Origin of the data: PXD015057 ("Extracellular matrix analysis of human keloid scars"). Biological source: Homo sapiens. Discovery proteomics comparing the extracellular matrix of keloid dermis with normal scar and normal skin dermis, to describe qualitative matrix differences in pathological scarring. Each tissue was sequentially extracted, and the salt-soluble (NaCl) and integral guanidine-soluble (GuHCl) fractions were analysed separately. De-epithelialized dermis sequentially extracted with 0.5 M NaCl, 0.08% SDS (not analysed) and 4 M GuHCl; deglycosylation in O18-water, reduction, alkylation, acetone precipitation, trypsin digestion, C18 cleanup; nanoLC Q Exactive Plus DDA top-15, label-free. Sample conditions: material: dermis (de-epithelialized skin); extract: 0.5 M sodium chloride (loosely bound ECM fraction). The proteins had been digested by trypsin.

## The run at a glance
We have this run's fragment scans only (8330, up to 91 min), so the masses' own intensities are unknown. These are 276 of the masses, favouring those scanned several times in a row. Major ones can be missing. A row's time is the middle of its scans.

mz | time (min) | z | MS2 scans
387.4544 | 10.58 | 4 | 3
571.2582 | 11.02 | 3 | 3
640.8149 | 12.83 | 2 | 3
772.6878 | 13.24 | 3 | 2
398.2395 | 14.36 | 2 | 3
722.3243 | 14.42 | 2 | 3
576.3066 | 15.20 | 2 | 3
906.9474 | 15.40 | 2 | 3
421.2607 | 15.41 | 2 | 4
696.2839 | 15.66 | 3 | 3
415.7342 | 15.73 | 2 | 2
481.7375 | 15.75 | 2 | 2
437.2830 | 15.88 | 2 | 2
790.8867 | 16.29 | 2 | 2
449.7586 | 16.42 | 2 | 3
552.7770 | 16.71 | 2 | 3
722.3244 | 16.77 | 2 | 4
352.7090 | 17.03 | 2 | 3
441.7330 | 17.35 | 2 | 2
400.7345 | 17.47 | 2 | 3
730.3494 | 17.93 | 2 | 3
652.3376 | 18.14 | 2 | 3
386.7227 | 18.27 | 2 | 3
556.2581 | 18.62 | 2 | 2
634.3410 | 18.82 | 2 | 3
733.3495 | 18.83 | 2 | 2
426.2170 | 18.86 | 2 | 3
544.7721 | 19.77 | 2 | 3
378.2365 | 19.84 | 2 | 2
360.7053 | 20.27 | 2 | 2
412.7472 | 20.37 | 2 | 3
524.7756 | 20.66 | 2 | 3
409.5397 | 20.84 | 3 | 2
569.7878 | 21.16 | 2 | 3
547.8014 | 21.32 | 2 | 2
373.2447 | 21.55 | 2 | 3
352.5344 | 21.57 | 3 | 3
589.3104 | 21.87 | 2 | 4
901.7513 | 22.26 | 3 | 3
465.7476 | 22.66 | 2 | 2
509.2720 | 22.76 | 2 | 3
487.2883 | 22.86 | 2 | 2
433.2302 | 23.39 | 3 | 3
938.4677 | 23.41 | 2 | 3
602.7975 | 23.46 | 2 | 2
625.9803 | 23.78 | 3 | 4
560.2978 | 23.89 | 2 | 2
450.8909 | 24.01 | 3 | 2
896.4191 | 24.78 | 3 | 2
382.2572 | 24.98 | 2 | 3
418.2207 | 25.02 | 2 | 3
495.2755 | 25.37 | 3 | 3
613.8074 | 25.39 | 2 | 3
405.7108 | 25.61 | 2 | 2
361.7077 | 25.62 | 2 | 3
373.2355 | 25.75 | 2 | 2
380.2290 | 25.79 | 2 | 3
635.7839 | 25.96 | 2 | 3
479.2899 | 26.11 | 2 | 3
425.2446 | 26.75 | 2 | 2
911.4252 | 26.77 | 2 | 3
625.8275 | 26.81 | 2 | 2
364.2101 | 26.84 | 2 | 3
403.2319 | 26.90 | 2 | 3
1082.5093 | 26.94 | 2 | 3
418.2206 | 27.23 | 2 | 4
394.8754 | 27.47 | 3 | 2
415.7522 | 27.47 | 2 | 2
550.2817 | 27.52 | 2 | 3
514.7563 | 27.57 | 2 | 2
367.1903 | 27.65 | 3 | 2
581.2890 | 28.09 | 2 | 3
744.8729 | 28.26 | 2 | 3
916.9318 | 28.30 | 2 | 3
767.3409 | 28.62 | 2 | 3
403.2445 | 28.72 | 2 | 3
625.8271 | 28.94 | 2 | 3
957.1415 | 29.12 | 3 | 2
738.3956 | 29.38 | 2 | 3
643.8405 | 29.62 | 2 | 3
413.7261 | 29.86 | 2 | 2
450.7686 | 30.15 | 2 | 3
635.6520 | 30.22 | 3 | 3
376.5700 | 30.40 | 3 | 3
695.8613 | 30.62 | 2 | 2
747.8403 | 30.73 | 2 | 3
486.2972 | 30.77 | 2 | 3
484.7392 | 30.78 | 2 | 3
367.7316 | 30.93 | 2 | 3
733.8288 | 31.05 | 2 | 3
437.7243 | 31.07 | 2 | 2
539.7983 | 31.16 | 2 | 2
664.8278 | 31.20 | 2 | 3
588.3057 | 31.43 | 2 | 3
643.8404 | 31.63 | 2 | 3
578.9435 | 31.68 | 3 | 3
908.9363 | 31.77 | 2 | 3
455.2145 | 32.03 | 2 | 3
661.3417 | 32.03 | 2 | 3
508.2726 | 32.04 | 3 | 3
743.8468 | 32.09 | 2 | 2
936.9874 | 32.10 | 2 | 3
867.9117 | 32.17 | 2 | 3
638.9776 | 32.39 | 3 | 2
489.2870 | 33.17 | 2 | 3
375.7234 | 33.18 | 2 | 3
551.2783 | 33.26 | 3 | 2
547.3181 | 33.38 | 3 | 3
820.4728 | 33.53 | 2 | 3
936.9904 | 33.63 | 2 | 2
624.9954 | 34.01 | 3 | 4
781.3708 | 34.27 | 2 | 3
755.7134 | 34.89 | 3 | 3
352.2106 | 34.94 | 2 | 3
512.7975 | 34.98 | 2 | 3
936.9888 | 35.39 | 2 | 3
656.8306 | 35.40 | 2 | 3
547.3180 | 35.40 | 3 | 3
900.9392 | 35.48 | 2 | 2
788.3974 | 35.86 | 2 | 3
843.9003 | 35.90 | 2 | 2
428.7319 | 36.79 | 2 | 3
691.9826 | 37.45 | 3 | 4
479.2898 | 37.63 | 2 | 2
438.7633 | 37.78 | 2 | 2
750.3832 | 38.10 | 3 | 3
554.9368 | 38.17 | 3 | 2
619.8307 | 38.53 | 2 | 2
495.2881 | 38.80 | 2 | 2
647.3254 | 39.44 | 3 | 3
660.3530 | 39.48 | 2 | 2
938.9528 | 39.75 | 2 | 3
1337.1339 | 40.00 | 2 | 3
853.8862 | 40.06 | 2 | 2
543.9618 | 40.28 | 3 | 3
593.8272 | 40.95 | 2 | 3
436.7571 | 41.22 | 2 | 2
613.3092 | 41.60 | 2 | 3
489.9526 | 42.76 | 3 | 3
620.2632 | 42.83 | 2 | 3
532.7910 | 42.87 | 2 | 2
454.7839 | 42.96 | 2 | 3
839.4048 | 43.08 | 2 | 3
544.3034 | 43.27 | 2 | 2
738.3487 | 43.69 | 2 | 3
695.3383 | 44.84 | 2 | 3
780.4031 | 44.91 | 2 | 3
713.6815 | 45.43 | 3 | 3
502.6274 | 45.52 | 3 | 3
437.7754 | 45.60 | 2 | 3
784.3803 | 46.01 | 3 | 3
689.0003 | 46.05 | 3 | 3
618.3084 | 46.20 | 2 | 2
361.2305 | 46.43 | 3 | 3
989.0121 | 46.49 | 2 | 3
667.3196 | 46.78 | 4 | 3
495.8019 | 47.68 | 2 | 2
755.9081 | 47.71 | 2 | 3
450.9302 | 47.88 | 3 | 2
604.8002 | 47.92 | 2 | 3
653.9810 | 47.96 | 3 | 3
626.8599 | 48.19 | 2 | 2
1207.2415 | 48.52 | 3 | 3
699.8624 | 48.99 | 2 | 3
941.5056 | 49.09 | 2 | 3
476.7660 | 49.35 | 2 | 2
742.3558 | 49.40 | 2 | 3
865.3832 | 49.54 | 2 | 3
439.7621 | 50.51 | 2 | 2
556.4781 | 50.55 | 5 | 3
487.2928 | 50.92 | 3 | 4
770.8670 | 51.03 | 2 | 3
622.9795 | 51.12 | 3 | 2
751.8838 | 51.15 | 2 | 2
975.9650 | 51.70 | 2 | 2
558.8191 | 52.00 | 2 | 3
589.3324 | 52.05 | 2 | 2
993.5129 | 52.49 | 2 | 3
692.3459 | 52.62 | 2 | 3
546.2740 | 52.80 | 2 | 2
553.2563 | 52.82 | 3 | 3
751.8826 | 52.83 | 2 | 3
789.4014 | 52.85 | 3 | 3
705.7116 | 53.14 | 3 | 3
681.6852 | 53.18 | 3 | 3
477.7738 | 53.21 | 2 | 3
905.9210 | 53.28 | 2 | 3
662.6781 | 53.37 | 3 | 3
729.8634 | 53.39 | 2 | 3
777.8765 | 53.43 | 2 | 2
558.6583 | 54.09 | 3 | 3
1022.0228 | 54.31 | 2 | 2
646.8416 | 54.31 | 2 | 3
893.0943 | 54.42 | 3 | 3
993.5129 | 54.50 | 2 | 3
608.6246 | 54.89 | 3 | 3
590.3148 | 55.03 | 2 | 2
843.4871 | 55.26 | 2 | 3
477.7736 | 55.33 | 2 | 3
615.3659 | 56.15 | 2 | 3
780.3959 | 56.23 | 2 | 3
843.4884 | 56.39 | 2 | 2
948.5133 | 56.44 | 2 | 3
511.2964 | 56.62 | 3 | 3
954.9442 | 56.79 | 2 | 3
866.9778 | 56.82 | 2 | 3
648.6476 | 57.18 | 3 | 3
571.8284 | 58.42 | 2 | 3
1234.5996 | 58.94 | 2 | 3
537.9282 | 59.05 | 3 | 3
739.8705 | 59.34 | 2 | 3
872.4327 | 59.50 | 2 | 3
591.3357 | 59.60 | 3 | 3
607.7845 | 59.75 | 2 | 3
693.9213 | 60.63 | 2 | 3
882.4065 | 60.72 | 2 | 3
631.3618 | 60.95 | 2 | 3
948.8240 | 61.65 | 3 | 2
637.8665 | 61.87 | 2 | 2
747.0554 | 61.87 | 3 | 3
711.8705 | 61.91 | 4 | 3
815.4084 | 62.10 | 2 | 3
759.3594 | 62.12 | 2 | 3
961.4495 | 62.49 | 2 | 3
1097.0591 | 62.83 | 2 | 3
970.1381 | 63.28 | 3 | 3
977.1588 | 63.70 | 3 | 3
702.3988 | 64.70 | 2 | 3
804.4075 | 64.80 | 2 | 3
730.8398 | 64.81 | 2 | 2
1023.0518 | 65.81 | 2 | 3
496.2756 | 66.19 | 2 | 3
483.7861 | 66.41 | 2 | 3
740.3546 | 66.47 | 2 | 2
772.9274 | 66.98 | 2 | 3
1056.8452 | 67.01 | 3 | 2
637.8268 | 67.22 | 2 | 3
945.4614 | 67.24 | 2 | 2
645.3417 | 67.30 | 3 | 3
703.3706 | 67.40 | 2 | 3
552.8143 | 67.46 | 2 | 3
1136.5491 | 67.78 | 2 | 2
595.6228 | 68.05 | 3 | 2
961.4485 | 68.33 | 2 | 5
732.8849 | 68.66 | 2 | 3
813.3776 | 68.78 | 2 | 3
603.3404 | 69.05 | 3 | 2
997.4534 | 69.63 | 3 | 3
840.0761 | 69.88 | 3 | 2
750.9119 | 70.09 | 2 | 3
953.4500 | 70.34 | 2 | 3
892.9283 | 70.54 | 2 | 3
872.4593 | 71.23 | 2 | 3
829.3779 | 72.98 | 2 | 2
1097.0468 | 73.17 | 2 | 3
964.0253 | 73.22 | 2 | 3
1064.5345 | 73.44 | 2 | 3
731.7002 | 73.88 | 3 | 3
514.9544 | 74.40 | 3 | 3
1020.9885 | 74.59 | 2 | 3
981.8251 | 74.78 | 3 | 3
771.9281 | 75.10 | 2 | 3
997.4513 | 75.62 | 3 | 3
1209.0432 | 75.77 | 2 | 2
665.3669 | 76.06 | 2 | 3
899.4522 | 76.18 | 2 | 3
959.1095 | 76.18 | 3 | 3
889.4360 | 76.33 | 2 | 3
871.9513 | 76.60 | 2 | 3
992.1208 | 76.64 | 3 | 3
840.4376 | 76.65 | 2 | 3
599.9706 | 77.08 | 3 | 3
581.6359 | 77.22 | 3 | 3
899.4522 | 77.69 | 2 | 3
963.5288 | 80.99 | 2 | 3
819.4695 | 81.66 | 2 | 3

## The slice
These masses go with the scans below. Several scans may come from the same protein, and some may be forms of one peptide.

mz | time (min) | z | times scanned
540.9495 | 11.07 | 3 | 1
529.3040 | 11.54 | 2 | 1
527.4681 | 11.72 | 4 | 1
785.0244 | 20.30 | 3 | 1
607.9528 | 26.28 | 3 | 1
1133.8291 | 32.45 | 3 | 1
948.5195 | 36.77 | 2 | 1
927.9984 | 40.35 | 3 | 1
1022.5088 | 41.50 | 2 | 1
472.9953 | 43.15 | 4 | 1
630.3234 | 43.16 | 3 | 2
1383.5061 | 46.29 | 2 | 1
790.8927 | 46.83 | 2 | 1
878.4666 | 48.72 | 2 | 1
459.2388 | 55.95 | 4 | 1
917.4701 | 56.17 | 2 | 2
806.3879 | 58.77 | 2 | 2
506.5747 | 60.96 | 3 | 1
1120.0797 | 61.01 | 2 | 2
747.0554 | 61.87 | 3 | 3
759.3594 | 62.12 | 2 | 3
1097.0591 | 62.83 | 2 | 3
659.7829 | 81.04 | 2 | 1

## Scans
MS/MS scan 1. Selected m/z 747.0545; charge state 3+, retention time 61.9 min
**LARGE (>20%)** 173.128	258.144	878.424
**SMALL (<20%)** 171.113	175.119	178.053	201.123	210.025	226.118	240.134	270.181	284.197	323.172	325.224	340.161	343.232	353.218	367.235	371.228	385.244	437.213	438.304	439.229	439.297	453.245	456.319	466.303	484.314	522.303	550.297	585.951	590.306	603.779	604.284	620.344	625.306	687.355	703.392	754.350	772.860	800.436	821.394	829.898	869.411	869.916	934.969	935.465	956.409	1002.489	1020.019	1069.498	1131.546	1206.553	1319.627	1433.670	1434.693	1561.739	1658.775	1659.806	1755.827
Fragment annotation: 175.119 (y1); 439.229 (y3); 625.306 (y4); 754.350 (y5); 956.409 (y7); 1069.498 (y8); 1206.553 (y9); 603.779 (y9^2+); 1319.627 (y10); 1433.670 (y11); 1561.739 (y12); 1658.775 (y13); 829.898 (y13^2+); 1755.827 (y14); 878.424 (y14^2+); 934.969 (y15^2+); 1020.019 (y17^2+); 201.123 (b2); 258.144 (b3); 371.228 (b4); 484.314 (b5); 772.860 (y12-NH3^2+); 869.411 (y14-H2O^2+); 869.916 (y14-NH3^2+); 240.134 (b3-H2O); 353.218 (b4-H2O); 466.303 (b5-H2O); 173.128 (a2); 343.232 (a4); 456.319 (a5); 171.113 (internal GL); 226.118 (internal PQ); 270.181 (internal VGL); 284.197 (internal GLL); 323.172 (internal PPQ); 340.161 (internal PQN); 437.213 (internal PPQN); 453.245 (internal PQNI); 550.297 (internal PPQNI); 590.306 (internal PQNIH); 687.355 (internal PPQNIH); 703.392 (internal PQNIHI); 604.284 (y9^2+ 13C); 935.465 (y15^2+ 13C)
Call: TVGLLPPQNIHISDEWYTR, probability 99%
Source protein: Collagen alpha-1(XII) chain (COL12A1, Q99715)

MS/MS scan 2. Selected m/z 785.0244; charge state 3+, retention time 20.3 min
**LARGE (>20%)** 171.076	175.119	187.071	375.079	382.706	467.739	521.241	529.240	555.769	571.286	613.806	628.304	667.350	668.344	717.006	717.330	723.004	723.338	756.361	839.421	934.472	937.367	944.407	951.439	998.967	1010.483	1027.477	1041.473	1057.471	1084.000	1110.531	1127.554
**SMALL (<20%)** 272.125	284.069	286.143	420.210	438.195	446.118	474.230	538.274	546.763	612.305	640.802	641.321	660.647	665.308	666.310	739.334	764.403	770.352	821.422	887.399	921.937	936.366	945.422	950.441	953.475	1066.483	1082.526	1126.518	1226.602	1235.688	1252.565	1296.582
Fragment annotation: 175.119 (y1); 474.230 (y4); 571.286 (y5); 286.143 (y5^2+); 628.304 (y6); 756.361 (y7); 887.399 (y8); 1057.471 (y10); 529.240 (y10^2+); 921.937 (y18^2+); 950.441 (y19^2+); 998.967 (y20^2+); 1027.477 (y21^2+); 1084.000 (y22^2+); 723.004 (y22^3+); 187.071 (b2); 1041.473 (b11); 521.241 (b11^2+); 739.334 (y7-NH3); 272.125 (a3); 171.076 (internal P[Oxidation]G); 538.274 (internal P[Oxidation]GPGGR); 723.338 (y22^3+ 13C)
Call: GEP[Oxidation]GPGGRP[Oxidation]GFPGTP[Oxidation]GMQGPP[Oxidation]GER, probability 75%
Source protein: Collagen alpha-1(XII) chain (COL12A1, Q99715), if the peptide is right

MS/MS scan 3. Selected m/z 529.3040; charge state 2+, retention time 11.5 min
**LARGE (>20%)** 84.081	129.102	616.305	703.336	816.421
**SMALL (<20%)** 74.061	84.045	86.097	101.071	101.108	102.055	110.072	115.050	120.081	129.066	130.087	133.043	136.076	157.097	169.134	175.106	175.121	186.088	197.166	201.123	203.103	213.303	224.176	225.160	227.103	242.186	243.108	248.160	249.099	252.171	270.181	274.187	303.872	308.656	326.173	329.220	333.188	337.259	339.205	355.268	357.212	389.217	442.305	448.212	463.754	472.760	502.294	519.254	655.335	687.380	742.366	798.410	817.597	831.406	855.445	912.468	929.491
Fragment annotation: 175.121 (y1); 333.188 (y3); 448.212 (y4); 519.254 (y5); 616.305 (y6); 308.656 (y6^2+); 703.336 (y7); 816.421 (y8); 472.760 (y9^2+); 242.186 (b2); 355.268 (b3); 442.305 (b4); 270.181 (b5^2+); 798.410 (y8-H2O); 463.754 (y9-H2O^2+); 224.176 (b2-H2O); 225.160 (b2-NH3); 337.259 (b3-H2O); 201.123 (internal LS); 329.220 (internal KLS); 74.061 (immonium T); 84.081 (immonium K-NH3); 86.097 (immonium L/I); 101.108 (immonium K)
Call: LKLSPADGTR, probability 99%
Source protein: Collagen alpha-1(XII) chain (COL12A1, Q99715)

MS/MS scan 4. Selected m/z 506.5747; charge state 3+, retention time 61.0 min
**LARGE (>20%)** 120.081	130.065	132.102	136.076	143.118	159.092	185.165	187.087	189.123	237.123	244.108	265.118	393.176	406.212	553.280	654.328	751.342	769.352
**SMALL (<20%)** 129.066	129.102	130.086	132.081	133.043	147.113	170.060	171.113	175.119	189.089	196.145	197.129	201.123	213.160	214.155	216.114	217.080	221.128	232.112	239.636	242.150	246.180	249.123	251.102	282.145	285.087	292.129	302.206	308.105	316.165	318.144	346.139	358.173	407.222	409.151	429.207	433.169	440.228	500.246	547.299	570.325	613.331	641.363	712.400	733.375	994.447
Fragment annotation: 147.113 (y1); 246.180 (y2); 406.212 (y3); 553.280 (y4); 654.328 (y5); 769.352 (y6); 265.118 (b2); 393.176 (b3); 129.102 (y1-H2O); 130.086 (y1-NH3); 751.342 (y6-H2O); 994.447 (y8-H2O); 237.123 (a2); 143.118 (internal IG-CO); 171.113 (internal IG); 189.089 (internal DT-CO); 214.155 (internal QI-CO); 216.114 (internal GW-CO); 217.080 (internal DT); 221.128 (internal TF-CO); 242.150 (internal QI); 244.108 (internal GW); 249.123 (internal TF); 292.129 (internal YQ); 308.105 (internal FC[Carbamidomethyl]); 409.151 (internal TFC[Carbamidomethyl]); 120.081 (immonium F); 133.043 (immonium C(cam)); 136.076 (immonium Y); 159.092 (immonium W)
Call: TYQIGWDTFC[Carbamidomethyl]VK, probability 99%
Source protein: Collagen alpha-1(XII) chain (COL12A1, Q99715)
Probably co-isolated: LVAASQAALGL, 2+, precursor 507.30. Ions: 132.102 (y1); 189.123 (y2); 213.160 (b2); 302.206 (y3); 570.325 (b6); 641.363 (b7); 712.400 (b8)

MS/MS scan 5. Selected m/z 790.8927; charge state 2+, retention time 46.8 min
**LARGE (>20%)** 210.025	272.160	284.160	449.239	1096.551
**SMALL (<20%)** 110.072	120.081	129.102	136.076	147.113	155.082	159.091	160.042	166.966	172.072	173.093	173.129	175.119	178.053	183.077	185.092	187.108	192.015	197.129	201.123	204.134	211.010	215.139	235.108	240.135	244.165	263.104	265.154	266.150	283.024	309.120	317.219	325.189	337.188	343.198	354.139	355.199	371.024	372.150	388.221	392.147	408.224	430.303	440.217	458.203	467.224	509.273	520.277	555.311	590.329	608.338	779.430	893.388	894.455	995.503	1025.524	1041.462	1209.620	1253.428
Fragment annotation: 147.113 (y1); 204.134 (y2); 317.219 (y3); 430.303 (y4); 779.430 (y7); 894.455 (y8); 995.503 (y9); 1096.551 (y10); 372.150 (b4); 129.102 (y1-H2O); 187.108 (y2-NH3); 183.077 (b2-H2O); 354.139 (b4-H2O); 467.224 (b5-H2O); 173.093 (a2); 136.076 (immonium Y)
Call: EAGNITTDGYEILGK, probability 99%
Source protein: Collagen alpha-1(XII) chain (COL12A1, Q99715)

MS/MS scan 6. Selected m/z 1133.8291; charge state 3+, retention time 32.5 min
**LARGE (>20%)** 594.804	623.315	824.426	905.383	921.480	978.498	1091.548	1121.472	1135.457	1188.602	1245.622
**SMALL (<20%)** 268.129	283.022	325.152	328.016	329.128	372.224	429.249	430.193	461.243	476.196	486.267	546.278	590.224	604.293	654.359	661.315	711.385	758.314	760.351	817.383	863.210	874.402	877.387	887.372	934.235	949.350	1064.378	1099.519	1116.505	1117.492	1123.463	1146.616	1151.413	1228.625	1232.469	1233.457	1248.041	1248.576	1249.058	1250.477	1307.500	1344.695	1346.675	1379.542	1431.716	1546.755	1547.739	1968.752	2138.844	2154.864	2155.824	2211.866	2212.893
Fragment annotation: 372.224 (y4); 429.249 (y5); 486.267 (y6); 654.359 (y8); 711.385 (y9); 824.426 (y10); 921.480 (y11); 461.243 (y11^2+); 978.498 (y12); 1091.548 (y13); 546.278 (y13^2+); 1188.602 (y14); 594.804 (y14^2+); 1245.622 (y15); 623.315 (y15^2+); 1344.695 (y16); 1431.716 (y17); 1546.755 (y18); 1248.041 (y26^2+); 430.193 (b4); 590.224 (b5); 758.314 (b7); 905.383 (b8); 1968.752 (b17); 2154.864 (b19); 2211.866 (b20); 887.372 (b8-H2O); 877.387 (a8); 268.129 (internal GPP[Oxidation]); 325.152 (internal GPP[Oxidation]G); 329.128 (internal C[Carbamidomethyl]PA); 476.196 (internal C[Carbamidomethyl]PAF)
Call: DEGKC[Carbamidomethyl]PAFPNSC[Carbamidomethyl]TC[Carbamidomethyl]TQDSVGPP[Oxidation]GPP[Oxidation]GPAGGPGAK, probability 90%
Source protein: Collagen alpha-1(XII) chain (COL12A1, Q99715)

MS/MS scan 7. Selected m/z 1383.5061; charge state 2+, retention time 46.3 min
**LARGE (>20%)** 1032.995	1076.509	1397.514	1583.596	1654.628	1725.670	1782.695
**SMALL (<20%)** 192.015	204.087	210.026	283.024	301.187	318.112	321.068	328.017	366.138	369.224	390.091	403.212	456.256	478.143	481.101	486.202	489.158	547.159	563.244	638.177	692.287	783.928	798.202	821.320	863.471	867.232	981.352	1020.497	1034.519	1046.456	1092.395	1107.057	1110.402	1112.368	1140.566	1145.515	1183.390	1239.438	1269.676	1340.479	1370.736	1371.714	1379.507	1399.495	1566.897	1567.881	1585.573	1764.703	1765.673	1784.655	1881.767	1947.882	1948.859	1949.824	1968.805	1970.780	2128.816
Fragment annotation: 403.212 (y3); 563.244 (y4); 692.287 (y5); 821.320 (y6); 981.352 (y7); 1110.402 (y8); 1239.438 (y9); 1340.479 (y10); 1397.514 (y11); 1583.596 (y12); 1654.628 (y13); 1725.670 (y14); 1782.695 (y15); 1881.767 (y16); 1968.805 (y17); 2128.816 (y18); 318.112 (b3); 478.143 (b4); 638.177 (b5); 798.202 (b6); 1112.368 (b10); 1183.390 (b11); 1092.395 (y8-H2O); 1379.507 (y11-H2O); 1764.703 (y15-H2O); 1765.673 (y15-NH3); 867.232 (b7-H2O); 321.068 (internal C[Carbamidomethyl]C[Carbamidomethyl]); 481.101 (internal C[Carbamidomethyl]C[Carbamidomethyl]C[Carbamidomethyl])
Call: MDAC[Carbamidomethyl]C[Carbamidomethyl]C[Carbamidomethyl]SVGAAWGTEEC[Carbamidomethyl]EEC[Carbamidomethyl]PMR, probability 90%
Source protein: Fibrillin-1 (FBN1, P35555)

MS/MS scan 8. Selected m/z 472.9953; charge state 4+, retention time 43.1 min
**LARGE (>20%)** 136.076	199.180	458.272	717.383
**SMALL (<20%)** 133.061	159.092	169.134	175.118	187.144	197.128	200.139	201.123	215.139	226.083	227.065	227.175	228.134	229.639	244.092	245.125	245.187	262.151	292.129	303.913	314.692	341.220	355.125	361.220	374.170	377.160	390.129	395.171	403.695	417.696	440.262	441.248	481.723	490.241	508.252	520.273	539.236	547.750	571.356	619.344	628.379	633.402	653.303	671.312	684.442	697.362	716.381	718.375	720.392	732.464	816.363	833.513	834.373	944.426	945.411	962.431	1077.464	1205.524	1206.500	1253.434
Fragment annotation: 175.118 (y1); 262.151 (y2); 361.220 (y3); 458.272 (y4); 229.639 (y4^2+); 571.356 (y5); 684.442 (y6); 395.171 (b3); 508.252 (b4); 671.312 (b5); 834.373 (b6); 417.696 (b6^2+); 962.431 (b7); 481.723 (b7^2+); 1077.464 (b8); 539.236 (b8^2+); 1205.524 (b9); 245.125 (y2-NH3); 440.262 (y4-H2O); 441.248 (y4-NH3); 377.160 (b3-H2O); 490.241 (b4-H2O); 653.303 (b5-H2O); 816.363 (b6-H2O); 944.426 (b7-H2O); 945.411 (b7-NH3); 169.134 (internal PV-CO); 197.128 (internal PV); 199.180 (internal LL-CO); 227.175 (internal LL); 244.092 (internal QD); 292.129 (internal YQ); 136.076 (immonium Y)
Call: EQHLYYQDQLLPVSR, probability 99%
Source protein: Tryptase beta-2 (TPSB2, P20231) (or a close relative)

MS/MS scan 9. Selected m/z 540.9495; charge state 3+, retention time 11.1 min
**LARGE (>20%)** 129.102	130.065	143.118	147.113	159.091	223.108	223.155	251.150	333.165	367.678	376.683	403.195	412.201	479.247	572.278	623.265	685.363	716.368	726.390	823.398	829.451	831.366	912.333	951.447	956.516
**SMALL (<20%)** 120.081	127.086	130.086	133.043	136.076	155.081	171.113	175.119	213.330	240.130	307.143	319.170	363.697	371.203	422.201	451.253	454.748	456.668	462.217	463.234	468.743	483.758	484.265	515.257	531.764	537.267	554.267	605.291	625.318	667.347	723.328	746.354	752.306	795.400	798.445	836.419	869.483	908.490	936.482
Fragment annotation: 147.113 (y1); 371.203 (y3); 515.257 (y5); 572.278 (y6); 685.363 (y7); 798.445 (y8); 869.483 (y9); 956.516 (y10); 479.247 (b4); 240.130 (b4^2+); 333.165 (b5^2+); 376.683 (b6^2+); 823.398 (b7); 412.201 (b7^2+); 936.482 (b8); 468.743 (b8^2+); 129.102 (y1-H2O); 130.086 (y1-NH3); 554.267 (y6-H2O); 667.347 (y7-H2O); 462.217 (b4-NH3); 367.678 (b6-H2O^2+); 403.195 (b7-H2O^2+); 451.253 (a4); 795.400 (a7); 908.490 (a8); 143.118 (internal IG-CO); 171.113 (internal IG); 159.091 (immonium W)
Call: RANHWSAIIGGSHSK, probability 99%
Source protein: Spondin-1 (SPON1, Q9HCB6)

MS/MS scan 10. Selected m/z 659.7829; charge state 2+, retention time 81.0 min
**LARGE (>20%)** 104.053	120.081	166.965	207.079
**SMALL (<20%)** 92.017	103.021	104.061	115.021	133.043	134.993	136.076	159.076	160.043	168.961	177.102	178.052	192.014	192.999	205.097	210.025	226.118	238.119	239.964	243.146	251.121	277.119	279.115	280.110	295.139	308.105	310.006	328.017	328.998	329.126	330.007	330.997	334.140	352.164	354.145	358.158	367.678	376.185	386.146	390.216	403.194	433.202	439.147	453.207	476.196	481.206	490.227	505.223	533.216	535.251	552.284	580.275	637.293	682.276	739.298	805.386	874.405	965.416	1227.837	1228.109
Fragment annotation: 207.079 (y2); 354.145 (y3); 205.097 (b2); 352.164 (b3); 481.206 (b4); 580.275 (b5); 637.293 (b6); 805.386 (b8); 965.416 (b9); 177.102 (a2); 552.284 (a5); 226.118 (internal GPA); 251.121 (internal FM-CO); 277.119 (internal FE); 279.115 (internal FM); 280.110 (internal C[Carbamidomethyl]F-CO); 308.105 (internal C[Carbamidomethyl]F); 329.126 (internal PAC[Carbamidomethyl]); 334.140 (internal GFE); 376.185 (internal FEV); 386.146 (internal GPAC[Carbamidomethyl]); 439.147 (internal C[Carbamidomethyl]FM); 476.196 (internal PAC[Carbamidomethyl]F); 104.053 (immonium M); 120.081 (immonium F); 133.043 (immonium C(cam))
Call: FGFEVGPAC[Carbamidomethyl]FMG, probability 99%
Source protein: Collagen alpha-1(V) chain (COL5A1, P20908)

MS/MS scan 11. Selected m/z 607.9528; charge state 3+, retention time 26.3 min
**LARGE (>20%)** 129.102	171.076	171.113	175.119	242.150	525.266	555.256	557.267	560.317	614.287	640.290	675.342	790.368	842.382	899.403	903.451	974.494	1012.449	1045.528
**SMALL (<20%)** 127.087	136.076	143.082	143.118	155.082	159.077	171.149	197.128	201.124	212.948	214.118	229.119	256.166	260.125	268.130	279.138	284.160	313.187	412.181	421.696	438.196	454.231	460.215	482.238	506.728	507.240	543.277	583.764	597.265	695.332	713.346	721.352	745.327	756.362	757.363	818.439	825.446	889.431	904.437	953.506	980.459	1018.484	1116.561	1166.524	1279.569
Fragment annotation: 175.119 (y1); 460.215 (y4); 557.267 (y5); 279.138 (y5^2+); 614.287 (y6); 745.327 (y7); 842.382 (y8); 421.696 (y8^2+); 899.403 (y9); 1012.449 (y10); 506.728 (y10^2+); 555.256 (y11^2+); 1166.524 (y12); 583.764 (y12^2+); 1279.569 (y13); 640.290 (y13^2+); 159.077 (b2); 260.125 (b3); 543.277 (b6); 713.346 (b8); 980.459 (b11); 597.265 (y6-NH3); 412.181 (b5-H2O); 525.266 (b6-H2O); 695.332 (b8-H2O); 127.087 (internal GP-CO); 143.082 (internal P[Oxidation]G-CO); 143.118 (internal GL-CO); 155.082 (internal GP); 171.076 (internal P[Oxidation]G); 171.113 (internal GL); 268.130 (internal P[Oxidation]GP); 284.160 (internal P[Oxidation]GL); 438.196 (internal P[Oxidation]GPP[Oxidation]G); 454.231 (internal P[Oxidation]GLP[Oxidation]G)
Call: TGTP[Oxidation]GLP[Oxidation]GPP[Oxidation]GPMGPP[Oxidation]GDR, probability 70%
Source protein: Collagen alpha-1(XII) chain (COL12A1, Q99715), if the peptide is right

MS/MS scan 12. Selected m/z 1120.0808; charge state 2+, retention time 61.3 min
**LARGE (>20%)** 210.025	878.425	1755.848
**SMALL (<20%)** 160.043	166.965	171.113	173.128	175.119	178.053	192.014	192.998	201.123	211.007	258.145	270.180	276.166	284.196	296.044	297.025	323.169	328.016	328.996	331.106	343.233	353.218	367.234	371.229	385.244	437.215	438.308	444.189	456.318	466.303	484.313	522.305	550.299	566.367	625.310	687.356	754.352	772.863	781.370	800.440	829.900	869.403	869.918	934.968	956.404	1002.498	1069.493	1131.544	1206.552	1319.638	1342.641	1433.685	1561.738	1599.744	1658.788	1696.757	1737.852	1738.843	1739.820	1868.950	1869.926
Same neutral mass as scan 1, in a different charge state. Shared peaks include scan 1's y10, y11, y12, y13, y13^2+, y14, y14^2+ and y15^2+.
Fragment annotation: 175.119 (y1); 276.166 (y2); 625.310 (y4); 754.352 (y5); 956.404 (y7); 1069.493 (y8); 1206.552 (y9); 1319.638 (y10); 1433.685 (y11); 1561.738 (y12); 781.370 (y12^2+); 1658.788 (y13); 829.900 (y13^2+); 1755.848 (y14); 878.425 (y14^2+); 934.968 (y15^2+); 201.123 (b2); 258.145 (b3); 371.229 (b4); 484.313 (b5); 772.863 (y12-NH3^2+); 869.918 (y14-NH3^2+); 353.218 (b4-H2O); 466.303 (b5-H2O); 173.128 (a2); 343.233 (a4); 456.318 (a5); 171.113 (internal GL); 270.180 (internal VGL); 284.196 (internal GLL); 323.169 (internal PPQ); 437.215 (internal PPQN); 550.299 (internal PPQNI); 687.356 (internal PPQNIH)
Call: TVGLLPPQNIHISDEWYTR, probability 99%
Source protein: Collagen alpha-1(XII) chain (COL12A1, Q99715)

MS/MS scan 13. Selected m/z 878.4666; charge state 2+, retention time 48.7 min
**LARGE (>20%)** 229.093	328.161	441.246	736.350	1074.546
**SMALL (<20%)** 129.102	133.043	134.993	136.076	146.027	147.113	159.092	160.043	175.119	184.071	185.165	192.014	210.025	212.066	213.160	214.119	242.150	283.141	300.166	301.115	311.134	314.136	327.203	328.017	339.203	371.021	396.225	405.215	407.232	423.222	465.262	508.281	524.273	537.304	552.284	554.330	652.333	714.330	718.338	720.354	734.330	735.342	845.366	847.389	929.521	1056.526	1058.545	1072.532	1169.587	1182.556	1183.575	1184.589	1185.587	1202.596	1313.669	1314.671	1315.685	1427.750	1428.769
Fragment annotation: 147.113 (y1); 423.222 (y3); 524.273 (y4); 736.350 (y6); 1074.546 (y9); 1202.596 (y10); 1315.685 (y11); 1428.769 (y12); 229.093 (b2); 328.161 (b3); 441.246 (b4); 554.330 (b5); 129.102 (y1-H2O); 405.215 (y3-H2O); 718.338 (y6-H2O); 847.389 (y7-NH3); 1056.526 (y9-H2O); 1184.589 (y10-H2O); 1185.587 (y10-NH3); 212.066 (b2-NH3); 311.134 (b3-NH3); 537.304 (b5-NH3); 300.166 (a3); 185.165 (internal VI-CO); 213.160 (internal VI); 214.119 (internal NV); 242.150 (internal LQ); 314.136 (internal PDT); 327.203 (internal NVI); 339.203 (internal LQP); 652.333 (internal PLQPDT); 136.076 (immonium Y)
Call: NNVILQPLQPDTP[Oxidation]YK, probability 65%; alternatively NNVILQPLQP[Oxidation]DTPYK, probability 5%
Source protein: Collagen alpha-1(XII) chain (COL12A1, Q99715), if the peptide is right

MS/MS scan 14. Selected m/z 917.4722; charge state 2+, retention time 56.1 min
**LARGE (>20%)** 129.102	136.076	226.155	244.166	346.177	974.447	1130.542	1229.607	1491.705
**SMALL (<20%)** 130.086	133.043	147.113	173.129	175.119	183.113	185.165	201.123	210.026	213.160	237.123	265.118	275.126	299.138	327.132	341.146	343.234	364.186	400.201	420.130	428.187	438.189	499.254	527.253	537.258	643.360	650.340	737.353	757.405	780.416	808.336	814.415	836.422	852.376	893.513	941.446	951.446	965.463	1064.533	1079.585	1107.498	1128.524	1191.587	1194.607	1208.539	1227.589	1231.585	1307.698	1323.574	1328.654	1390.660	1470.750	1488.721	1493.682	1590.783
Fragment annotation: 147.113 (y1); 244.166 (y2); 343.234 (y3); 643.360 (y5); 780.416 (y6); 893.513 (y7); 1079.585 (y8); 1194.607 (y9); 1307.698 (y10); 1470.750 (y11); 201.123 (b2); 364.186 (b3); 527.253 (b4); 941.446 (b7); 1191.587 (b9); 1328.654 (b10); 1491.705 (b11); 1590.783 (b12); 129.102 (y1-H2O); 130.086 (y1-NH3); 226.155 (y2-H2O); 183.113 (b2-H2O); 346.177 (b3-H2O); 737.353 (b6-H2O); 173.129 (a2); 499.254 (a4); 237.123 (internal TY-CO); 265.118 (internal TY); 275.126 (internal HH); 299.138 (internal YY-CO); 327.132 (internal YY); 400.201 (internal HYV); 438.189 (internal HHY); 537.258 (internal HHYV); 136.076 (immonium Y)
Call: VTYYLDWIHHYVPK, probability 99%
Source protein: Tryptase beta-2 (TPSB2, P20231) (or a close relative)

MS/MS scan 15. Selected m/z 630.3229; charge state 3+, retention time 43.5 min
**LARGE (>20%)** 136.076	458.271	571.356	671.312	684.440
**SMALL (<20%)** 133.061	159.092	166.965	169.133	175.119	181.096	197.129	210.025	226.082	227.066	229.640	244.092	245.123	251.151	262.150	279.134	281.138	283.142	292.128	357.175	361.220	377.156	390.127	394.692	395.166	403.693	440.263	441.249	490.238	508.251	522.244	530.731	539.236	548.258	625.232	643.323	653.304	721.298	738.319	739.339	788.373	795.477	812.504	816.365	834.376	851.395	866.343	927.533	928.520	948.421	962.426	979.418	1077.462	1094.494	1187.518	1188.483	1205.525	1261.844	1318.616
Same neutral mass as scan 8, at another charge and at about the same time. The peaks in common include that scan's b9, y1, y2, y3, y4, y4^2+, y5 and y6.
Fragment annotation: 175.119 (y1); 262.150 (y2); 361.220 (y3); 458.271 (y4); 229.640 (y4^2+); 571.356 (y5); 684.440 (y6); 812.504 (y7); 927.533 (y8); 395.166 (b3); 508.251 (b4); 671.312 (b5); 834.376 (b6); 962.426 (b7); 1077.462 (b8); 539.236 (b8^2+); 1205.525 (b9); 1318.616 (b10); 245.123 (y2-NH3); 440.263 (y4-H2O); 441.249 (y4-NH3); 795.477 (y7-NH3); 377.156 (b3-H2O); 490.238 (b4-H2O); 653.304 (b5-H2O); 816.365 (b6-H2O); 1187.518 (b9-H2O); 1188.483 (b9-NH3); 643.323 (a5); 169.133 (internal PV-CO); 197.129 (internal PV); 244.092 (internal QD); 251.151 (internal HL); 292.128 (internal YQ); 357.175 (internal DQL); 136.076 (immonium Y)
Call: EQHLYYQDQLLPVSR, probability 99%
Source protein: Tryptase beta-2 (TPSB2, P20231) (or a close relative)

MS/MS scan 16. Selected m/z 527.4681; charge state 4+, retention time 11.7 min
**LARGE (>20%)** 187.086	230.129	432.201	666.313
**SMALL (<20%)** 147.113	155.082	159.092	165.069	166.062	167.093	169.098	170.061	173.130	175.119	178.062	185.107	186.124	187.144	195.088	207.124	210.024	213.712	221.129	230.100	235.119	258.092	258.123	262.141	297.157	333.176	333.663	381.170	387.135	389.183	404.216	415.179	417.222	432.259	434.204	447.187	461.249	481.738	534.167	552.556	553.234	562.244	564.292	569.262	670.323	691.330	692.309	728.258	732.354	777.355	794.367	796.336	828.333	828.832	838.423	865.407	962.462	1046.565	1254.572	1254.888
Fragment annotation: 175.119 (y1); 432.201 (y3); 569.262 (y4); 666.313 (y5); 333.663 (y5^2+); 794.367 (y6); 865.407 (y7); 962.462 (y8); 481.738 (y8^2+); 828.333 (y13^2+); 552.556 (y13^3+); 258.123 (b2); 415.179 (y3-NH3); 777.355 (y6-NH3); 389.183 (y6-NH3^2+); 553.234 (y9-NH3^2+); 796.336 (y13-CH4SO^2+); 230.129 (a2); 167.093 (internal GH-CO); 169.098 (internal PA); 195.088 (internal GH); 207.124 (internal HP-CO); 235.119 (internal HP); 258.092 (internal PC[Carbamidomethyl]); 297.157 (internal PAQ); 381.170 (internal WGH); 387.135 (internal PC[Carbamidomethyl]E); 534.167 (internal PC[Carbamidomethyl]EM[Oxidation]); 159.092 (immonium W); 828.832 (y13^2+ 13C)
Call: AWGHPC[Carbamidomethyl]EM[Oxidation]C[Carbamidomethyl]PAQPHPC[Carbamidomethyl]R, probability 99%
Source protein: Fibrillin-1 (FBN1, P35555)

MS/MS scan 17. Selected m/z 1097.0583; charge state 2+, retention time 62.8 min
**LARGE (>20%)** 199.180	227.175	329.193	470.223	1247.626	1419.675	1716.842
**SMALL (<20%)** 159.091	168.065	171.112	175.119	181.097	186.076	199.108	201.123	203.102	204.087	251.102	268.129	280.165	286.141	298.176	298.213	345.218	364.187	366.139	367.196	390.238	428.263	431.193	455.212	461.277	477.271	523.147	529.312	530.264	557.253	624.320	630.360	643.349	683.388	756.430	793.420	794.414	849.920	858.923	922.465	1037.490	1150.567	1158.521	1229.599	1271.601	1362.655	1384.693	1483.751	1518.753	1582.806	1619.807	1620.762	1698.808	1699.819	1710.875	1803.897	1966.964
Fragment annotation: 175.119 (y1); 329.193 (y3); 428.263 (y4); 529.312 (y5); 630.360 (y6); 793.420 (y7); 922.465 (y8); 1037.490 (y9); 1150.567 (y10); 1247.626 (y11); 624.320 (y11^2+); 1362.655 (y12); 1419.675 (y13); 1518.753 (y14); 1619.807 (y15); 1716.842 (y16); 858.923 (y16^2+); 1803.897 (y17); 227.175 (b2); 390.238 (b3); 477.271 (b4); 1699.819 (y16-NH3); 849.920 (y16-H2O^2+); 756.430 (b7-H2O); 199.180 (a2); 171.112 (internal PT-CO); 181.097 (internal PT-H2O); 199.108 (internal PT); 201.123 (internal TV); 203.102 (internal TT); 251.102 (internal YS); 268.129 (internal SPT-H2O); 280.165 (internal PTV-H2O); 286.141 (internal SPT); 298.176 (internal PTV); 364.187 (internal IYS); 455.212 (internal PIDE); 470.223 (internal PTVGD)
Call: IIYSPTVGDPIDEYTTVPGR, probability 99%
Source protein: Collagen alpha-1(XII) chain (COL12A1, Q99715)

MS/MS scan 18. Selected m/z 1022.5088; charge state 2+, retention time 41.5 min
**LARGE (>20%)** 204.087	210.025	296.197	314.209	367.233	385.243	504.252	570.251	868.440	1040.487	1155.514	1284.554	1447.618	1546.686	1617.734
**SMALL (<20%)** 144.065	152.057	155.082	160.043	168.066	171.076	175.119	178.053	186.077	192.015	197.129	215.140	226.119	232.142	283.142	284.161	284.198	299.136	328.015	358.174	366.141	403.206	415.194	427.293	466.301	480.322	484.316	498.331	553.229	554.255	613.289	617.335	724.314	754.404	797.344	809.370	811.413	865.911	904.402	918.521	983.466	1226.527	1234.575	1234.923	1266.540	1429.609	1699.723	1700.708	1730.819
Fragment annotation: 175.119 (y1); 232.142 (y2); 403.206 (y4); 504.252 (y5); 617.335 (y6); 754.404 (y7); 811.413 (y8); 868.440 (y9); 983.466 (y10); 1040.487 (y11); 1155.514 (y12); 1284.554 (y13); 1447.618 (y14); 724.314 (y14^2+); 1546.686 (y15); 1617.734 (y16); 809.370 (y16^2+); 1730.819 (y17); 865.911 (y17^2+); 215.140 (b2); 314.209 (b3); 427.293 (b4); 498.331 (b5); 1266.540 (y13-H2O); 1429.609 (y14-H2O); 197.129 (b2-H2O); 296.197 (b3-H2O); 480.322 (b5-H2O); 284.198 (internal VIA); 385.243 (internal TVIA)
Call: ITVIAVYEDGDGGHLTGNGR, probability 99%
Source protein: Collagen alpha-1(XII) chain (COL12A1, Q99715)

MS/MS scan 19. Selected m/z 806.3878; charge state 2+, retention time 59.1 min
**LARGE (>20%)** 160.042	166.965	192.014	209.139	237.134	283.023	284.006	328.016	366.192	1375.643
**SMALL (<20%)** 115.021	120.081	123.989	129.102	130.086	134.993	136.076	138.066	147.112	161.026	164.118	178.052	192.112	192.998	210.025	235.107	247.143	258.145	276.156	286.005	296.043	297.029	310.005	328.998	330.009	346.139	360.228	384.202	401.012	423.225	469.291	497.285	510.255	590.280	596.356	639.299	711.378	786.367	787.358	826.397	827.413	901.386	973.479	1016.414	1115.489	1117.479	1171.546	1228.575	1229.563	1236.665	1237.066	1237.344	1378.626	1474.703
Fragment annotation: 147.112 (y1); 276.156 (y2); 423.225 (y3); 510.255 (y4); 639.299 (y5); 786.367 (y6); 901.386 (y7); 1016.414 (y8); 1115.489 (y9); 1228.575 (y10); 1375.643 (y11); 1474.703 (y12); 237.134 (b2); 384.202 (b3); 497.285 (b4); 596.356 (b5); 711.378 (b6); 826.397 (b7); 973.479 (b8); 129.102 (y1-H2O); 130.086 (y1-NH3); 258.145 (y2-H2O); 366.192 (b3-H2O); 1171.546 (b10-H2O); 209.139 (a2); 469.291 (a4); 235.107 (internal SF); 247.143 (internal VF); 360.228 (internal VFI); 120.081 (immonium F)
Call: HVFIVDDFESFEK, probability 99%
Source protein: Collagen alpha-1(XII) chain (COL12A1, Q99715)

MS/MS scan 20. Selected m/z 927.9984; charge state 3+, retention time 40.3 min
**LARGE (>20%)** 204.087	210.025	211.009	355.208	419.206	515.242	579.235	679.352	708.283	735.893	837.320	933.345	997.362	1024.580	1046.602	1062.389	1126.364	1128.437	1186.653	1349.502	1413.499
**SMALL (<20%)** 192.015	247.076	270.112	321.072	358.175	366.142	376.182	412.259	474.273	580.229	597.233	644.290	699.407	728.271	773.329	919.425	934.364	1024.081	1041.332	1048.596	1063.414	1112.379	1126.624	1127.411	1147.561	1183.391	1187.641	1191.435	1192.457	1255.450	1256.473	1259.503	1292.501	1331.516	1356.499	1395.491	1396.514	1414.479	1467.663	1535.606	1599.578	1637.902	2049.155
Relative to scan 7, the neutral mass is about 15.98 Da heavier. Recurring here: that scan's b10 and b11. Moved by the same mass: scan 7's y11 to 1413.499, y12 to 1599.578.
Fragment annotation: 419.206 (y3); 579.235 (y4); 708.283 (y5); 837.320 (y6); 997.362 (y7); 1255.450 (y9); 1356.499 (y10); 1413.499 (y11); 1599.578 (y12); 247.076 (b2); 1041.332 (b9); 1112.379 (b10); 1183.391 (b11); 355.208 (y3-CH4SO); 515.242 (y4-CH4SO); 773.329 (y6-CH4SO); 1292.501 (y10-CH4SO); 1395.491 (y11-H2O)
Call: MDAC[Carbamidomethyl]C[Carbamidomethyl]C[Carbamidomethyl]SVGAAWGTEEC[Carbamidomethyl]EEC[Carbamidomethyl]PM[Oxidation]R, probability 99%
Source protein: Fibrillin-1 (FBN1, P35555)

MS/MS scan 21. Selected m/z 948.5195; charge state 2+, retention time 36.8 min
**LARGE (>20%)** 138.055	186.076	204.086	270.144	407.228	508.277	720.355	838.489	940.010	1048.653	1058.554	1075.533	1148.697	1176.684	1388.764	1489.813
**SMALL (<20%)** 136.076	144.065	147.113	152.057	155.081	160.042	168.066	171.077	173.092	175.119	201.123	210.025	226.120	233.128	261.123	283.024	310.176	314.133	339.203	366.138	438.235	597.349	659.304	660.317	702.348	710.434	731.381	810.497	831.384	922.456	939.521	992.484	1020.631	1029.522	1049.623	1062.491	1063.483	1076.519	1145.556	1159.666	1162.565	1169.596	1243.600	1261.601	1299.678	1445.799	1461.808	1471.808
Fragment annotation: 147.113 (y1); 310.176 (y2); 407.228 (y3); 508.277 (y4); 720.355 (y6); 1058.554 (y9); 597.349 (b5); 710.434 (b6); 838.489 (b7); 1176.684 (b10); 1388.764 (b12); 1489.813 (b13); 702.348 (y6-H2O); 831.384 (y7-NH3); 1159.666 (b10-NH3); 1471.808 (b13-H2O); 810.497 (a7); 1148.697 (a10); 1461.808 (a13); 939.521 (precursor-H2O^2+); 940.010 (precursor-NH3^2+); 226.120 (internal QP); 233.128 (internal PY-CO); 261.123 (internal PY); 314.133 (internal PDT); 339.203 (internal LQP); 136.076 (immonium Y)
Call: RNNVILQPLQPDTPYK, probability 99%
Source protein: Collagen alpha-1(XII) chain (COL12A1, Q99715)

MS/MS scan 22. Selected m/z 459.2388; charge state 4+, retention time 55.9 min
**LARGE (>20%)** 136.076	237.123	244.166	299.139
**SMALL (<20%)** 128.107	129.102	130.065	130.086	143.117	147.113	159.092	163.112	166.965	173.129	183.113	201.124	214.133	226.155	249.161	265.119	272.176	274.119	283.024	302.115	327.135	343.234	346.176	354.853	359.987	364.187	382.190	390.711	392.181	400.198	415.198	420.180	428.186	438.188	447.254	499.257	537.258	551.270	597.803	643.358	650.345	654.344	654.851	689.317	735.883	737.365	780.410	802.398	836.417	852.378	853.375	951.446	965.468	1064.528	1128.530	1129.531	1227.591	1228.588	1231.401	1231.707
The same neutral mass as scan 14, in a different charge state and at about the same time. Shared peaks include scan 14's b2, b3, y1, y2, y3, y5 and y6.
Fragment annotation: 147.113 (y1); 244.166 (y2); 343.234 (y3); 643.358 (y5); 780.410 (y6); 390.711 (y6^2+); 447.254 (y7^2+); 597.803 (y9^2+); 654.344 (y10^2+); 735.883 (y11^2+); 201.124 (b2); 364.187 (b3); 129.102 (y1-H2O); 130.086 (y1-NH3); 226.155 (y2-H2O); 183.113 (b2-H2O); 346.176 (b3-H2O); 173.129 (a2); 237.123 (internal TY-CO); 265.119 (internal TY); 274.119 (internal DW-CO); 299.139 (internal YY-CO); 302.115 (internal DW); 327.135 (internal YY); 392.181 (internal YLD); 400.198 (internal HYV); 415.198 (internal LDW); 438.188 (internal HHY); 537.258 (internal HHYV); 551.270 (internal IHHY); 136.076 (immonium Y); 159.092 (immonium W); 654.851 (y10^2+ 13C)
Call: VTYYLDWIHHYVPK, probability 99%
Source protein: Tryptase beta-2 (TPSB2, P20231) (or a close relative)

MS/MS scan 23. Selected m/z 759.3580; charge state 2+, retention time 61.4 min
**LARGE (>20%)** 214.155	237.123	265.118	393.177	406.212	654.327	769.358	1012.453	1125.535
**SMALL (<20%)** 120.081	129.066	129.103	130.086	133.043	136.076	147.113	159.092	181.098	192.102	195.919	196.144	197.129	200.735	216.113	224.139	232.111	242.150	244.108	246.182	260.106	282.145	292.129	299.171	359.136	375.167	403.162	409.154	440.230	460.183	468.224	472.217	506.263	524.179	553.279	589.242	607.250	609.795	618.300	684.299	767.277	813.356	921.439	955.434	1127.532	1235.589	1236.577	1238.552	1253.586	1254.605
Same neutral mass as scan 4, in a different charge state and at about the same time. The peaks in common include scan 4's b2, b3, y1, y2, y3, y4, y5 and y6.
Fragment annotation: 147.113 (y1); 246.182 (y2); 406.212 (y3); 553.279 (y4); 654.327 (y5); 769.358 (y6); 955.434 (y7); 1012.453 (y8); 1125.535 (y9); 1253.586 (y10); 265.118 (b2); 393.177 (b3); 506.263 (b4); 129.103 (y1-H2O); 130.086 (y1-NH3); 1235.589 (y10-H2O); 1236.577 (y10-NH3); 618.300 (y10-H2O^2+); 375.167 (b3-H2O); 237.123 (a2); 214.155 (internal QI-CO); 216.113 (internal GW-CO); 232.111 (internal C[Carbamidomethyl]V-CO); 242.150 (internal QI); 244.108 (internal GW); 260.106 (internal C[Carbamidomethyl]V); 292.129 (internal YQ); 299.171 (internal QIG); 359.136 (internal GWD); 403.162 (internal WDT); 409.154 (internal TFC[Carbamidomethyl]); 460.183 (internal GWDT); 472.217 (internal IGWD); 524.179 (internal DTFC[Carbamidomethyl]); 120.081 (immonium F); 133.043 (immonium C(cam)); 136.076 (immonium Y); 159.092 (immonium W)
Call: TYQIGWDTFC[Carbamidomethyl]VK, probability 99%
Source protein: Collagen alpha-1(XII) chain (COL12A1, Q99715)

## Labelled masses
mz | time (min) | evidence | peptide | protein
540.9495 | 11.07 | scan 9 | RANHWSAIIGGSHSK | SPON1
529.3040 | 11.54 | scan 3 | LKLSPADGTR | COL12A1
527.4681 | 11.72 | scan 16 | AWGHPC[Carbamidomethyl]EM[Oxidation]C[Carbamidomethyl]PAQPHPC[Carbamidomethyl]R | FBN1
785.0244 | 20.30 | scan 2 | GEP[Oxidation]GPGGRP[Oxidation]GFPGTP[Oxidation]GMQGPP[Oxidation]GER (uncertain) | COL12A1, if the peptide is right
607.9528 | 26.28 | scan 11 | TGTP[Oxidation]GLP[Oxidation]GPP[Oxidation]GPMGPP[Oxidation]GDR (uncertain) | COL12A1, if the peptide is right
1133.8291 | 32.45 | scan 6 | DEGKC[Carbamidomethyl]PAFPNSC[Carbamidomethyl]TC[Carbamidomethyl]TQDSVGPP[Oxidation]GPP[Oxidation]GPAGGPGAK | COL12A1
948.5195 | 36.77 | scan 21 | RNNVILQPLQPDTPYK | COL12A1
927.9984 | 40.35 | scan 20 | MDAC[Carbamidomethyl]C[Carbamidomethyl]C[Carbamidomethyl]SVGAAWGTEEC[Carbamidomethyl]EEC[Carbamidomethyl]PM[Oxidation]R | FBN1
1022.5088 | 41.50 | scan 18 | ITVIAVYEDGDGGHLTGNGR | COL12A1
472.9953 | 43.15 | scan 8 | EQHLYYQDQLLPVSR | TPSB2 (or a close relative)
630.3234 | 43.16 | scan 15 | EQHLYYQDQLLPVSR | TPSB2 (or a close relative)
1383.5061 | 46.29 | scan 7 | MDAC[Carbamidomethyl]C[Carbamidomethyl]C[Carbamidomethyl]SVGAAWGTEEC[Carbamidomethyl]EEC[Carbamidomethyl]PMR | FBN1
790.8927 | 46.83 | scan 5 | EAGNITTDGYEILGK | COL12A1
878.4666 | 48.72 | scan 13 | NNVILQPLQPDTP[Oxidation]YK (uncertain) | COL12A1, if the peptide is right
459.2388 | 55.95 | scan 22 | VTYYLDWIHHYVPK | TPSB2 (or a close relative)
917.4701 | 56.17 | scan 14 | VTYYLDWIHHYVPK | TPSB2 (or a close relative)
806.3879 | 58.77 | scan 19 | HVFIVDDFESFEK | COL12A1
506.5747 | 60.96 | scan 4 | TYQIGWDTFC[Carbamidomethyl]VK | COL12A1
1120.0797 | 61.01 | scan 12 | TVGLLPPQNIHISDEWYTR | COL12A1
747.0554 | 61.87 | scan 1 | TVGLLPPQNIHISDEWYTR | COL12A1
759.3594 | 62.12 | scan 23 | TYQIGWDTFC[Carbamidomethyl]VK | COL12A1
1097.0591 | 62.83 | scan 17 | IIYSPTVGDPIDEYTTVPGR | COL12A1
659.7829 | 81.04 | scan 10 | FGFEVGPAC[Carbamidomethyl]FMG | COL5A1

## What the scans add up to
- Scans 1, 3, 4, 5, 6, 12, 17, 18, 19, 21 and 23: 9 peptides of Collagen alpha-1(XII) chain (COL12A1, Q99715). These scans cover residues 2057-2131, 2212-2223, 2235-2244, 2479-2491, 2676-2690 and 2728-2761 of its 3063 residues. Scans 2, 11 and 13 may belong here too.
- Scans 7, 16 and 20: 2 peptides of Fibrillin-1 (FBN1, P35555). These scans cover residues 216-232 and 977-999 of its 2871 residues.
- Scans 8, 14, 15 and 22: 2 peptides of Tryptase beta-2 (TPSB2, P20231). These scans cover residues 92-106 and 260-273 of its 275 residues. Each could also come from a close relative.